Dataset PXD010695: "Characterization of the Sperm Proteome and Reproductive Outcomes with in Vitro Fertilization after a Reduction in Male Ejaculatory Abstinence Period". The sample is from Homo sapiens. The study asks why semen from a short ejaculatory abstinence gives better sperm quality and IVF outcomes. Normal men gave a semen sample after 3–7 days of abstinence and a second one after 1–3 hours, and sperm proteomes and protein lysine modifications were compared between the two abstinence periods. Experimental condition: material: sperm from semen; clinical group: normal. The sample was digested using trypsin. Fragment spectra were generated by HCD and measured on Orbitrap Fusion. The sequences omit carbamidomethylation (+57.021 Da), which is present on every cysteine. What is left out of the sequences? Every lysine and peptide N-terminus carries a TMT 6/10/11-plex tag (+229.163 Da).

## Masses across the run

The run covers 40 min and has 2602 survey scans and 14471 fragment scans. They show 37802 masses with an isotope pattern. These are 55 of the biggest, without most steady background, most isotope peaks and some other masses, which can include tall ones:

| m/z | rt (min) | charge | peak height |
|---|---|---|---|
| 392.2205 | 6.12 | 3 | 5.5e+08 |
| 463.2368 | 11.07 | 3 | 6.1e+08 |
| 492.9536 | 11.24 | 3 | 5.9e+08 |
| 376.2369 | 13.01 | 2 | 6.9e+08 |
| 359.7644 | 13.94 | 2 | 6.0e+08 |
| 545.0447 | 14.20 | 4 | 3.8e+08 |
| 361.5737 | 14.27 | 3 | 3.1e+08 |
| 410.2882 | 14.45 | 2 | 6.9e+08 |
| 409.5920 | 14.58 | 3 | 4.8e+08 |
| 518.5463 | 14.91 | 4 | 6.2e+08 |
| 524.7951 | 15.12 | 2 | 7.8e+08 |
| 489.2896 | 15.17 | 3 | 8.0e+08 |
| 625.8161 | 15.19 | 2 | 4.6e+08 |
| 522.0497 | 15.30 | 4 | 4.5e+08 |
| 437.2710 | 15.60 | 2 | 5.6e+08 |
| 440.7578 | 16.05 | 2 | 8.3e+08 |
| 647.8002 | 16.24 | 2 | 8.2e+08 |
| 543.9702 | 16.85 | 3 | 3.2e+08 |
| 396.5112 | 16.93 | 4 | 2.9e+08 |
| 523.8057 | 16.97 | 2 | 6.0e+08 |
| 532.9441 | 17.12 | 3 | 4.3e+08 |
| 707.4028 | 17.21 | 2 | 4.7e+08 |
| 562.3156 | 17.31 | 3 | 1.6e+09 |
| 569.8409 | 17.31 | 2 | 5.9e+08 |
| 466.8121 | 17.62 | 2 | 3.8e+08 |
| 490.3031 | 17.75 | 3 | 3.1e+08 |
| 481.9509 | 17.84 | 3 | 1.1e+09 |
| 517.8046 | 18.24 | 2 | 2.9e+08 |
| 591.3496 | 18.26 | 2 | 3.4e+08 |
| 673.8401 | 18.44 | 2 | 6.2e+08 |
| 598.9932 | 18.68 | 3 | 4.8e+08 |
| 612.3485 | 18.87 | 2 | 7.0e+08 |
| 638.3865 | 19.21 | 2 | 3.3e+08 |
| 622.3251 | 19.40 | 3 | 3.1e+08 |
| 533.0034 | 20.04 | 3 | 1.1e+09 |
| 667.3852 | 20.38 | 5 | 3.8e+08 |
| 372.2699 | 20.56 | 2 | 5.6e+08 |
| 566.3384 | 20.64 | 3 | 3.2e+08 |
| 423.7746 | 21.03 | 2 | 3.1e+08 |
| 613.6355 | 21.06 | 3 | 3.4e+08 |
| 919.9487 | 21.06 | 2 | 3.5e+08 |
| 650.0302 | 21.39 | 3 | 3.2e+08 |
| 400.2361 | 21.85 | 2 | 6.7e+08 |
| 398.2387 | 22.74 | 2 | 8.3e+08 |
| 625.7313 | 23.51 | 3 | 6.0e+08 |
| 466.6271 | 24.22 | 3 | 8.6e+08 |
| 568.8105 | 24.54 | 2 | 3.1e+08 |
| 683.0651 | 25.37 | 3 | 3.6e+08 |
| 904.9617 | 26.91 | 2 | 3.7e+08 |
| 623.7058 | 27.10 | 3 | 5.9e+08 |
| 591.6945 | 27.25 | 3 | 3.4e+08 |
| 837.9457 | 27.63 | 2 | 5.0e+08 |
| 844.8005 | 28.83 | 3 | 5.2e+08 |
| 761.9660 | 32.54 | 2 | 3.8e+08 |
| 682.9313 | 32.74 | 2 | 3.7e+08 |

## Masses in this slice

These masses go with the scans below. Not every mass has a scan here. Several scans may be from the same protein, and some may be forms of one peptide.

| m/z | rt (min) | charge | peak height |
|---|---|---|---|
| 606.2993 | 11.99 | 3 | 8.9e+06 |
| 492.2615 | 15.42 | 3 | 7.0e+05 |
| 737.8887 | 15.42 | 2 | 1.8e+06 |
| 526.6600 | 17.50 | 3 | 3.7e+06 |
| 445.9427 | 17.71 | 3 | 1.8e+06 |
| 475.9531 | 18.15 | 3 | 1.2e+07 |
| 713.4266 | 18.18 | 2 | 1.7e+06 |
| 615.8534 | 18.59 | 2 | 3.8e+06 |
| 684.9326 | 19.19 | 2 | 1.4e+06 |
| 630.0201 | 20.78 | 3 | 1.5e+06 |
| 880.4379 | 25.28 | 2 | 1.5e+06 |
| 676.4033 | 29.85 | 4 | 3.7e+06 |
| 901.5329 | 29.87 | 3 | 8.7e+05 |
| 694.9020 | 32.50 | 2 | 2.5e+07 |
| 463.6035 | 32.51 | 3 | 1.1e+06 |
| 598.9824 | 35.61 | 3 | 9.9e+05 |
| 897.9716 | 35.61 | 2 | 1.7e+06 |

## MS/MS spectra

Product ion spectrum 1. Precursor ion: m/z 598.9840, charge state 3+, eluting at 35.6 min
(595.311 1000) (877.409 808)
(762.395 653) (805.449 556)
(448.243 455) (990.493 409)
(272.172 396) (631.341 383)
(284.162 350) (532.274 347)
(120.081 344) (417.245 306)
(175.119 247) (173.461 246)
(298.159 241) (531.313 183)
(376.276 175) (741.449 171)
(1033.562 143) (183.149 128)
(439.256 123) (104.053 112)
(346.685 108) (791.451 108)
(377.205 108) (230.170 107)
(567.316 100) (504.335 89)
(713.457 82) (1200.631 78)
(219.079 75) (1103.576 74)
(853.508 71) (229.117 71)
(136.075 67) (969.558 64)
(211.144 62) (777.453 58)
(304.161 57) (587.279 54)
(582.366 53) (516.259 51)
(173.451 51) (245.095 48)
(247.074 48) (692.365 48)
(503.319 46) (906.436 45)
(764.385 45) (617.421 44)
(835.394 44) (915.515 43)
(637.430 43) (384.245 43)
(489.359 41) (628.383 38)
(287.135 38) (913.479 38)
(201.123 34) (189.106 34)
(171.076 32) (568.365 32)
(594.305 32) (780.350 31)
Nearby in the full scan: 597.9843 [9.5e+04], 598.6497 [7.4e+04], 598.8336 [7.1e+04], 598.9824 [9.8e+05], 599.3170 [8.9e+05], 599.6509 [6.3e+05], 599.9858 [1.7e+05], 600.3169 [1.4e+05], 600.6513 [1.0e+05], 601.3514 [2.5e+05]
Top candidate: M(+15.99)AFPLLDMVDLER 99%
From: Haloacid dehalogenase-like hydrolase domain-containing 5 (HDHD5, Q9BXW7)
Matched peaks: b3 (595.311) | y7 (877.409) | b5 (805.449) | b2 (448.243) | y8 (990.493) | y5 (631.341) | y4 (532.274) | imm F (120.081) | y3 (417.245) | y1 (175.119) | b3-CH4SO (531.313) | b5-CH4SO (741.449) | b7 (1033.562) | PL-CO internal (183.149) | PLLD internal (439.256) | imm M (104.053) | b1 (377.205) | intact tag (230.170) | a3 (567.316) | y10 (1200.631) | DM-CO internal (219.079) | y9 (1103.576) | LD internal (229.117) | b7-CH4SO (969.558) | PL internal (211.144) | a5 (777.453) | y2 (304.161) | DM internal (247.074) | b4 (692.365) | b2-CH4SO (384.245) | y2-NH3 (287.135) | LD-CO internal (201.123)

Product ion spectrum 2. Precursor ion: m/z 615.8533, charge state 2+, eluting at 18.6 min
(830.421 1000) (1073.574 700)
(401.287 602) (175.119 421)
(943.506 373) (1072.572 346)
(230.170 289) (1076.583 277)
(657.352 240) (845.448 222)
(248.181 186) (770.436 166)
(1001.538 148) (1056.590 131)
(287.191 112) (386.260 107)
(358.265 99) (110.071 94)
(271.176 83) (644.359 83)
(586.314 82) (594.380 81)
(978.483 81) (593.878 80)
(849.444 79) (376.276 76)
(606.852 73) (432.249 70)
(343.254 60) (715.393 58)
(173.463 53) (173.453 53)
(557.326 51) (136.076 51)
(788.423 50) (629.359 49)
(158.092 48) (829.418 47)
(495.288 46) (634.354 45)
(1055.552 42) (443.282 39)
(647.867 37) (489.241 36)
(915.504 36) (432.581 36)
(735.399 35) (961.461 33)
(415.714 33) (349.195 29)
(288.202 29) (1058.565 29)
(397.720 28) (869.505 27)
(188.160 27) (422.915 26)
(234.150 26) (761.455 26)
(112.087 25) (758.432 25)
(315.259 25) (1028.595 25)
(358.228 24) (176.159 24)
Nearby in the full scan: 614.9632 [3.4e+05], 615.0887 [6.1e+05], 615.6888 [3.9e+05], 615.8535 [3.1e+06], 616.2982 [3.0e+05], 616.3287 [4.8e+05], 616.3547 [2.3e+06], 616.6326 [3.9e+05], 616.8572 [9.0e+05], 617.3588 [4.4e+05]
Top candidate: GVGGGSADLIR 99%
From: Ral guanine nucleotide dissociation stimulator-like 2 (RGL2, O15211)
Matched peaks: b8 (830.421) | y3 (401.287) | y1 (175.119) | b9 (943.506) | intact tag (230.170) | y6-NH3 (657.352) | y9 (845.448) | b10 (1056.590) | b1 (287.191) | b2 (386.260) | a2 (358.265) | y2-NH3 (271.176) | b6 (644.359) | precursor-H2O^2 (606.852) | b7 (715.393) | b5 (557.326) | y8 (788.423) | y1-NH3 (158.092) | b3 (443.282) | a9 (915.504) | y2 (288.202) | imm R-NH3 (112.087) | a10 (1028.595)

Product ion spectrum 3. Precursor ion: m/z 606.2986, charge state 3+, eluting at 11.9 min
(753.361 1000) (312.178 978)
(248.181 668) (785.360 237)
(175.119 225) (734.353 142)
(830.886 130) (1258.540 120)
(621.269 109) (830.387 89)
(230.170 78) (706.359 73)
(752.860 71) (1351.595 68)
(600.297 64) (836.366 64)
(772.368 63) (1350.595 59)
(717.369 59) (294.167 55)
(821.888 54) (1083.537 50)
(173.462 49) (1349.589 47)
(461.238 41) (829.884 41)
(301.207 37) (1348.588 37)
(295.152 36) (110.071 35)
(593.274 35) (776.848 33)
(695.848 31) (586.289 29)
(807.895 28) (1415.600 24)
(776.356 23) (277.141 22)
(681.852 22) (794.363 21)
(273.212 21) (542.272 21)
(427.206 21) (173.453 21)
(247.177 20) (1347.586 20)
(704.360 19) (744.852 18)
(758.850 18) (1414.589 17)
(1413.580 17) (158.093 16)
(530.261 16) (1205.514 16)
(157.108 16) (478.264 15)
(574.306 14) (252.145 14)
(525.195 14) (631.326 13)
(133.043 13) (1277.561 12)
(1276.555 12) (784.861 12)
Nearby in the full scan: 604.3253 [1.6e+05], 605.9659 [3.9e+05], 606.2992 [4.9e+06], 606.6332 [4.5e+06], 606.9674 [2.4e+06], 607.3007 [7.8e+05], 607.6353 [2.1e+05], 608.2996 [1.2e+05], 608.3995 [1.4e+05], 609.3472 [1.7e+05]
Top candidate: unassigned

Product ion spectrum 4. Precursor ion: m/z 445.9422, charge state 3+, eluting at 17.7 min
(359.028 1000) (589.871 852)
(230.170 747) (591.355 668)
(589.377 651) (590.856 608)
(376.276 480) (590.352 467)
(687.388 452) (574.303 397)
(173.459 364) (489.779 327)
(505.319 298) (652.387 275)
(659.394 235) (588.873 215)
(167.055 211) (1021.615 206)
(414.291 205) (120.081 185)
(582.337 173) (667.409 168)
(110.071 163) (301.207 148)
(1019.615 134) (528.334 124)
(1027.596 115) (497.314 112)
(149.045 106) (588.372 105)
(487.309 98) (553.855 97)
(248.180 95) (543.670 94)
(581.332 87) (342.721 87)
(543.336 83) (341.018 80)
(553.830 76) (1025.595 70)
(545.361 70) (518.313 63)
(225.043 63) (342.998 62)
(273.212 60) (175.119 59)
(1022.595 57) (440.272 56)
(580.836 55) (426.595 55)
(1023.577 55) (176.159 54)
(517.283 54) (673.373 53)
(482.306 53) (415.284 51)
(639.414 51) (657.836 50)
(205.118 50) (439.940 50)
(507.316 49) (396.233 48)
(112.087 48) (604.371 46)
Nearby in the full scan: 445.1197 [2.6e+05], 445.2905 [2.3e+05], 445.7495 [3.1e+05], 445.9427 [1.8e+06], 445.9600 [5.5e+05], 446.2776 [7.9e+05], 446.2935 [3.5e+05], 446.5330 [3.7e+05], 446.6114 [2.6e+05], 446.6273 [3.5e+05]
Top candidate: ALNRFEK 99%
From: WD repeat-containing protein 64 (WDR64, B1ANS9)
Matched peaks: intact tag (230.170) | y1 (376.276) | y2 (505.319) | y3 (652.387) | b2 (414.291) | imm F (120.081) | b4-NH3 (667.409) | b1 (301.207) | b3 (528.334) | y2-H2O (487.309) | b4^2 (342.721) | y6^2 (518.313) | a1 (273.212) | precursor-NH3^3 (440.272) | precursor-H2O^3 (439.940) | y4-NH3^2 (396.233) | imm R-NH3 (112.087)

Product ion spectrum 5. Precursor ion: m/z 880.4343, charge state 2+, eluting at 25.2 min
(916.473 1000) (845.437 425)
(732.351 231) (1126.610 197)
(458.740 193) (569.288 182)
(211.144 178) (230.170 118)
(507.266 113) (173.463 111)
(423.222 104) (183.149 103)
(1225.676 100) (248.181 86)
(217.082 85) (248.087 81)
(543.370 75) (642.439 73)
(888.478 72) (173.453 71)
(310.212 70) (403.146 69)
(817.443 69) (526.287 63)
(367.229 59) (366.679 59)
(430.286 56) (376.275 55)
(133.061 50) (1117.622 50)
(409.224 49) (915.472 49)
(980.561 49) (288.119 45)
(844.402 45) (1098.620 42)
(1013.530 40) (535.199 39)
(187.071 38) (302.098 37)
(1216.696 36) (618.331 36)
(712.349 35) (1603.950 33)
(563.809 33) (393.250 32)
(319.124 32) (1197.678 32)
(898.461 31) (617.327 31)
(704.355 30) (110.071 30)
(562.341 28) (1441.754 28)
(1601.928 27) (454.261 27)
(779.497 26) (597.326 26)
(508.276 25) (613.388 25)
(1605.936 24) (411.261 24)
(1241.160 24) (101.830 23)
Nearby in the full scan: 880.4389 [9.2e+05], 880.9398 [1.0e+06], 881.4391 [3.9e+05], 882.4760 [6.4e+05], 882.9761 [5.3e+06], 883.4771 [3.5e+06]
Top candidate: HSDYLAPLVTDADN 99%
From: Ciliary microtubule associated protein 1B (CIMAP1B, A8MYP8)
Matched peaks: b6 (916.473) | b5 (845.437) | b4 (732.351) | b8 (1126.610) | b3 (569.288) | PL internal (211.144) | intact tag (230.170) | b7^2 (507.266) | PL-CO internal (183.149) | b9 (1225.676) | TD internal (217.082) | y2 (248.087) | a6 (888.478) | PLV internal (310.212) | TDAD internal (403.146) | a5 (817.443) | PLVTD internal (526.287) | b1 (367.229) | y1 (133.061) | TDA internal (288.119) | y8 (844.402) | a8 (1098.620) | b7 (1013.530) | y5 (535.199) | DA internal (187.071) | y3-NH3 (302.098) | b8^2 (563.809) | y3 (319.124) | a9 (1197.678) | b6-H2O (898.461) | a4 (704.355) | imm H (110.071) | b11 (1441.754) | b2 (454.261) | PLVTDA internal (597.326) | PLVT internal (411.261)

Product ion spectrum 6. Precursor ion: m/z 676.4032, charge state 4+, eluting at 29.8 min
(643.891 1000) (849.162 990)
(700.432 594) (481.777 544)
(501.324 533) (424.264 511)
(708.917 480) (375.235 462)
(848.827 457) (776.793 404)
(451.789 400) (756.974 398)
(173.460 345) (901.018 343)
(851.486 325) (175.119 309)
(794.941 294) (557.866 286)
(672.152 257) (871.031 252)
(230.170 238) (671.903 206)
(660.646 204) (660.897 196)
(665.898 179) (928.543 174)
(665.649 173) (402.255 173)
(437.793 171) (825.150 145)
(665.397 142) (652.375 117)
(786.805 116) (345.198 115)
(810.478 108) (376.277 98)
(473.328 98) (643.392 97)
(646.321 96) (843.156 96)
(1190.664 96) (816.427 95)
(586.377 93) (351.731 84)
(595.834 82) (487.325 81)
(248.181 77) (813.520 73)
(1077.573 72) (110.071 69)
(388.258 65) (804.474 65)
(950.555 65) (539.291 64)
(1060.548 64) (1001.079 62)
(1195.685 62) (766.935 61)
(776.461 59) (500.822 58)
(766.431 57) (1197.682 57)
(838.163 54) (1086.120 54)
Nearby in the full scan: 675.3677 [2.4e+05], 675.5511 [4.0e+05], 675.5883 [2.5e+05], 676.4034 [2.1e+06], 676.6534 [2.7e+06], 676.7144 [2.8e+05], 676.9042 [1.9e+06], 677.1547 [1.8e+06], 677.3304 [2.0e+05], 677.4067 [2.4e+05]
Top candidate: DKTVVLGDLLIDDKDTVR 99%
From: 5'(3')-deoxyribonucleotidase, cytosolic type (NT5C, Q8TCD5)
Matched peaks: b8^2 (643.891) | b9^2 (700.432) | y6^2 (481.777) | b5^2 (501.324) | y5^2 (424.264) | y10^2 (708.917) | y3 (375.235) | b15^3 (776.793) | b4^2 (451.789) | b10^2 (756.974) | y14^2 (901.018) | y13^2 (851.486) | y1 (175.119) | y12^2 (794.941) | b6^2 (557.866) | precursor-NH3^4 (672.152) | b12^2 (871.031) | intact tag (230.170) | precursor-H2O^4 (671.903) | b13^2 (928.543) | b3^2 (402.255) | y9^2 (652.375) | y17^3 (786.805) | b1 (345.198) | b16^3 (810.478) | y8 (1190.664) | b7^2 (586.377) | b2^2 (351.731) | y8^2 (595.834) | b11^2 (813.520) | y7 (1077.573) | y15^2 (950.555) | y7^2 (539.291) | y7-NH3 (1060.548) | y16^2 (1001.079) | y11^2 M+1 (766.935) | y11^2 (766.431)

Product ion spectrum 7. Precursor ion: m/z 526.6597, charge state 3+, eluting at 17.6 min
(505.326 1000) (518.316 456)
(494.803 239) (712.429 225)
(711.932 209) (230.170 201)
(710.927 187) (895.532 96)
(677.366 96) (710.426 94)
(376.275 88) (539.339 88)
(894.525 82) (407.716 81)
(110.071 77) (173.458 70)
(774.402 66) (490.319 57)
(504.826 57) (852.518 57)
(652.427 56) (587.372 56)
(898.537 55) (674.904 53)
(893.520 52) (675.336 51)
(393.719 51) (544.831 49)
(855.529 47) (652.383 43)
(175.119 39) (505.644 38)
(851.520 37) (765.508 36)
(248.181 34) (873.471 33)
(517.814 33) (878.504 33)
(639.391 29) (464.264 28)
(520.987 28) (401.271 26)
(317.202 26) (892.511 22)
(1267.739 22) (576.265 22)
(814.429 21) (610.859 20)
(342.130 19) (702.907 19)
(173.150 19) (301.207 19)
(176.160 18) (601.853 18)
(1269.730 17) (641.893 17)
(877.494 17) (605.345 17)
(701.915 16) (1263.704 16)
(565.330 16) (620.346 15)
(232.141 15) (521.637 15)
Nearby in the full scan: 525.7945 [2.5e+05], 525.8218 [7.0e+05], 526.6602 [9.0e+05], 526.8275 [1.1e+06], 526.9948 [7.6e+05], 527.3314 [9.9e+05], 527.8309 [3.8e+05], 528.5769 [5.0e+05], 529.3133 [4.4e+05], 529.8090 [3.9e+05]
Top candidate: AAMLKDNK 90%
From: Short-chain specific acyl-CoA dehydrogenase, mitochondrial (ACADS, P16219)
Matched peaks: intact tag (230.170) | y1 (376.275) | y2 (490.319) | b6^2 (544.831) | y7^2 (639.391) | precursor-NH3^3 (520.987) | b1 (301.207) | b7^2 (601.853) | y3 (605.345)
Apparently also in the isolation window: STTTGHLIYK/3 at m/z 526.98, with y2 (539.339) | b4 (620.346) | y3 (652.427) | b5 (677.366) | y4 (765.508) | b6 (814.429)

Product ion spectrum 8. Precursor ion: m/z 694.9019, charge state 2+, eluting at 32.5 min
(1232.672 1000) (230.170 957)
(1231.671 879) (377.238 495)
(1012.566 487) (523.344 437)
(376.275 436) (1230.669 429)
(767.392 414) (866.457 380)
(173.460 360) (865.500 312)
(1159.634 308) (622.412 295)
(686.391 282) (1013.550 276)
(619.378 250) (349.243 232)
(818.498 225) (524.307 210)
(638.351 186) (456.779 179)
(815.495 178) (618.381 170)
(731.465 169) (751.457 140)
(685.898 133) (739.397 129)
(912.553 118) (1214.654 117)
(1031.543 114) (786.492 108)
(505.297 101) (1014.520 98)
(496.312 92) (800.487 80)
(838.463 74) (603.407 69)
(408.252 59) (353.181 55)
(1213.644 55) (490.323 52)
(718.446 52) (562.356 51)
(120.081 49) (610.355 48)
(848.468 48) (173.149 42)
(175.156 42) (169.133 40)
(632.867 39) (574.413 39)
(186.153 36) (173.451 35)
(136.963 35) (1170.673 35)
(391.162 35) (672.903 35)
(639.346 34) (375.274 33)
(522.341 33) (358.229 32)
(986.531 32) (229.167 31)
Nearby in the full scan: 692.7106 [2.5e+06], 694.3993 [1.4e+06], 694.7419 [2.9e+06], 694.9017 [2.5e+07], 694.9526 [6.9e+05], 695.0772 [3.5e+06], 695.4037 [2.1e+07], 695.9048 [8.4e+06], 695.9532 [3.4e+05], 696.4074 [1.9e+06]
Top candidate: FFNEVFK 99%
From: Carnitine O-palmitoyltransferase 2, mitochondrial (CPT2, P23786)
Matched peaks: intact tag (230.170) | b1 (377.238) | y6 (1012.566) | y2 (523.344) | y1 (376.275) | b4 (767.392) | b5 (866.457) | y5 (865.500) | y3 (622.412) | precursor-NH3^2 (686.391) | a1 (349.243) | b2 (524.307) | b3 (638.351) | y4 (751.457) | precursor-H2O^2 (685.898) | a4 (739.397) | a2 (496.312) | a5 (838.463) | imm F (120.081) | a3 (610.355) | y5-NH3 (848.468) | FNE internal (391.162)
Apparently also in the isolation window: QFLISPPASPPVGWK/3 at m/z 694.74, with b2 (505.297) | y2 (562.356) | b3 (618.381) | y3 (619.378) | y4 (718.446) | b4 (731.465) | y5 (815.495) | b5 (818.498) | y6 (912.553) | b9 (1170.673)

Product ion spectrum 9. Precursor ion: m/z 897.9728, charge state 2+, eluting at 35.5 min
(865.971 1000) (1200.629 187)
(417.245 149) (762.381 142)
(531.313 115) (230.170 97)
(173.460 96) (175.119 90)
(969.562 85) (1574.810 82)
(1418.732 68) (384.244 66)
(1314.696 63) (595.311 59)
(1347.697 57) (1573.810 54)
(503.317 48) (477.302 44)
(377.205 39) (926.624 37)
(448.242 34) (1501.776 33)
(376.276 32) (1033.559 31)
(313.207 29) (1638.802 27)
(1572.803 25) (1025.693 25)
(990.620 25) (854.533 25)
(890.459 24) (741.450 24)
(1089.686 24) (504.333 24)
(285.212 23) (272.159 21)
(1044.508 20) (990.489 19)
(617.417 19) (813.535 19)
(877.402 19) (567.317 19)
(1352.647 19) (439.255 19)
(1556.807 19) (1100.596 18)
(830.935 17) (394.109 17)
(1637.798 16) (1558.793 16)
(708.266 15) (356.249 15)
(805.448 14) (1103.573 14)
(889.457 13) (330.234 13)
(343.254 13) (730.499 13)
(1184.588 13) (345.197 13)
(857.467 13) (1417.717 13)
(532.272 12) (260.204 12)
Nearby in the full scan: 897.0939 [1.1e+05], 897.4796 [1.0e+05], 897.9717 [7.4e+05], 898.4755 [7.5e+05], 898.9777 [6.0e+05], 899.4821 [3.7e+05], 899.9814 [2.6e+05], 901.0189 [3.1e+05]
Same neutral mass as scan 1, in a different charge state and at about the same time. Shared peaks include that scan's b7, y1, y3, y4, y7, y8, y9 and y10.
Top candidate: M(+15.99)AFPLLDMVDLER 99%
From: Haloacid dehalogenase-like hydrolase domain-containing 5 (HDHD5, Q9BXW7)
Matched peaks: precursor-CH4SO^2 (865.971) | y10 (1200.629) | y3 (417.245) | y6 (762.381) | b3-CH4SO (531.313) | intact tag (230.170) | y1 (175.119) | b7-CH4SO (969.562) | y12 (1418.732) | b2-CH4SO (384.244) | b10-CH4SO (1314.696) | b3 (595.311) | y11 (1347.697) | b1 (377.205) | b2 (448.242) | b7 (1033.559) | b6-CH4SO (854.533) | b5-CH4SO (741.450) | y8 (990.489) | y7 (877.402) | a3 (567.317) | PLLD internal (439.255) | b8-CH4SO (1100.596) | b5 (805.448) | y9 (1103.573) | precursor-NH3^2 (889.457) | y4 (532.272)

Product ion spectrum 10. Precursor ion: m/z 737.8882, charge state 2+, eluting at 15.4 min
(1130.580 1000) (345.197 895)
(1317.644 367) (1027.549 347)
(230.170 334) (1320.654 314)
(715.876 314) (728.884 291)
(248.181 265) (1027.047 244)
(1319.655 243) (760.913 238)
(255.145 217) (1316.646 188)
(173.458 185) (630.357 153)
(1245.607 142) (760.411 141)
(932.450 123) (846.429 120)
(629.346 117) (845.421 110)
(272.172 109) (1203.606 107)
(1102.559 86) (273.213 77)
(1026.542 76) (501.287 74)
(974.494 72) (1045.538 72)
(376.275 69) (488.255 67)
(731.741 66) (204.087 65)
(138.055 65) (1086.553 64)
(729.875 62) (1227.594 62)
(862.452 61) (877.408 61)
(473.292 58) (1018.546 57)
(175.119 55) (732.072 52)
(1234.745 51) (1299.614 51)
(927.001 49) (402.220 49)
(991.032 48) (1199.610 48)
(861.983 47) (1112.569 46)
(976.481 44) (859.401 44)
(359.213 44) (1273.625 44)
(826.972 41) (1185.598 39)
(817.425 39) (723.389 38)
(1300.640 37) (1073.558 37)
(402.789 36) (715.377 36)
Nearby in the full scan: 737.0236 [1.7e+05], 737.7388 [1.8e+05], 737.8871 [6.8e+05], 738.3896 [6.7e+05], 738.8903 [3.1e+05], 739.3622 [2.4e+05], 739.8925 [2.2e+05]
Top candidate: N(+0.98)GVQSESLGTPR 99%
From: Cysteine-rich secretory protein LCCL domain-containing 2 (CRISPLD2, Q9H0B8)
Matched peaks: y11 (1130.580) | b1 (345.197) | intact tag (230.170) | precursor-H2O^2 (728.884) | y2-NH3 (255.145) | y6 (630.357) | b7 (932.450) | y8 (846.429) | b4 (629.346) | b6 (845.421) | y2 (272.172) | b10 (1203.606) | b9 (1102.559) | b3 (501.287) | y9 (974.494) | b8 (1045.538) | a3 (473.292) | y1 (175.119) | b2 (402.220) | y11-H2O (1112.569) | b10-H2O (1185.598) | a6 (817.425) | y10 (1073.558)

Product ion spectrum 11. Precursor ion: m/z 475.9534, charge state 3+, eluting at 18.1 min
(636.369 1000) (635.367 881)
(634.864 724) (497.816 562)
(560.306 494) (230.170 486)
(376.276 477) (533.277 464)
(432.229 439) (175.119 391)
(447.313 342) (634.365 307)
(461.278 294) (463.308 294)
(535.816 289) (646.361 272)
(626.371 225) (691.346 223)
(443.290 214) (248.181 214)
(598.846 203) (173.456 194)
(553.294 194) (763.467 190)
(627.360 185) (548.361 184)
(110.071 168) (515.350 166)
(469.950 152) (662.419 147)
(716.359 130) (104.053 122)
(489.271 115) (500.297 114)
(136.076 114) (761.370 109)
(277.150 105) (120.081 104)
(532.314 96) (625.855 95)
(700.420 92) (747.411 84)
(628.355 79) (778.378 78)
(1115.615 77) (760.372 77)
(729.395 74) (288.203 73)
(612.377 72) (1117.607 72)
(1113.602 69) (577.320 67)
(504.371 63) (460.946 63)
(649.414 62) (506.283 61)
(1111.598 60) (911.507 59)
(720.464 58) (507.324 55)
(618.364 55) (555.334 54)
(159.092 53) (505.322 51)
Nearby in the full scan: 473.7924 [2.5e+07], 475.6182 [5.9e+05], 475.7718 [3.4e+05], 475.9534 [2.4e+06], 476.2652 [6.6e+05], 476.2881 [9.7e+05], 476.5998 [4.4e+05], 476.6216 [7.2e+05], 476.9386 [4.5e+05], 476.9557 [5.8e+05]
Top candidate: SDTITFKR 99%
From: Carnitine O-palmitoyltransferase 2, mitochondrial (CPT2, P23786)
Matched peaks: y6^2 (497.816) | intact tag (230.170) | b3 (533.277) | b2 (432.229) | y1 (175.119) | b4 (646.361) | b7^2 (626.371) | y4-NH3 (763.467) | y2-NH3 (515.350) | precursor-H2O^3 (469.950) | y3-NH3 (662.419) | imm F (120.081) | b5 (747.411) | b4-H2O (628.355) | b5-H2O (729.395) | a4 (618.364) | y7^2 (555.334)
Apparently also in the isolation window: MAGAMSTTAK/3 at m/z 476.26, with y1 (376.276) | y2 (447.313) | b3 (489.271) | y3 (548.361) | b4 (560.306) | b5 (691.346) | b6 (778.378)

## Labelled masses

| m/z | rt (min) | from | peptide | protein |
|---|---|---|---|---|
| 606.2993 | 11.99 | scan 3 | not assigned | - |
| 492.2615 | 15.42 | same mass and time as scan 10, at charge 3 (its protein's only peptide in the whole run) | N(+0.98)GVQSESLGTPR | CRISPLD2 (rests on one peptide) |
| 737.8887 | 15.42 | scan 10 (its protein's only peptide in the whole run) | N(+0.98)GVQSESLGTPR | CRISPLD2 (rests on one peptide) |
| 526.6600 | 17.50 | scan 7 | AAMLKDNK | ACADS |
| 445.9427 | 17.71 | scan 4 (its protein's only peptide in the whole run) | ALNRFEK | WDR64 (rests on one peptide) |
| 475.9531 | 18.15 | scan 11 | SDTITFKR | CPT2 |
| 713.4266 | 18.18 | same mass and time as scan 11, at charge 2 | SDTITFKR | CPT2 |
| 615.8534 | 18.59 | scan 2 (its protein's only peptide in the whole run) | GVGGGSADLIR | RGL2 (rests on one peptide) |
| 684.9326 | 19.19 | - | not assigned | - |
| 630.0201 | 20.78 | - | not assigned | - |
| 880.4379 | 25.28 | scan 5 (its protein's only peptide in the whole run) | HSDYLAPLVTDADN | CIMAP1B (rests on one peptide) |
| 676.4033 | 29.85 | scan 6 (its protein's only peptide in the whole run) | DKTVVLGDLLIDDKDTVR | NT5C (rests on one peptide) |
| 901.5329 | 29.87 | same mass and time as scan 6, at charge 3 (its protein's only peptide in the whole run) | DKTVVLGDLLIDDKDTVR | NT5C (rests on one peptide) |
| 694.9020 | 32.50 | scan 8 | FFNEVFK | CPT2 |
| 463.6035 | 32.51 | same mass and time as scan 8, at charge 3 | FFNEVFK | CPT2 |
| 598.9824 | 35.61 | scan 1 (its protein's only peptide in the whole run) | M(+15.99)AFPLLDMVDLER | HDHD5 (rests on one peptide) |
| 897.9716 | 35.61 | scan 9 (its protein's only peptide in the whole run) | M(+15.99)AFPLLDMVDLER | HDHD5 (rests on one peptide) |

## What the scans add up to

- Scans 8 and 11: 2 peptides of Carnitine O-palmitoyltransferase 2, mitochondrial (CPT2, P23786). These scans cover residues 183-190 and 383-389 of its 658 residues.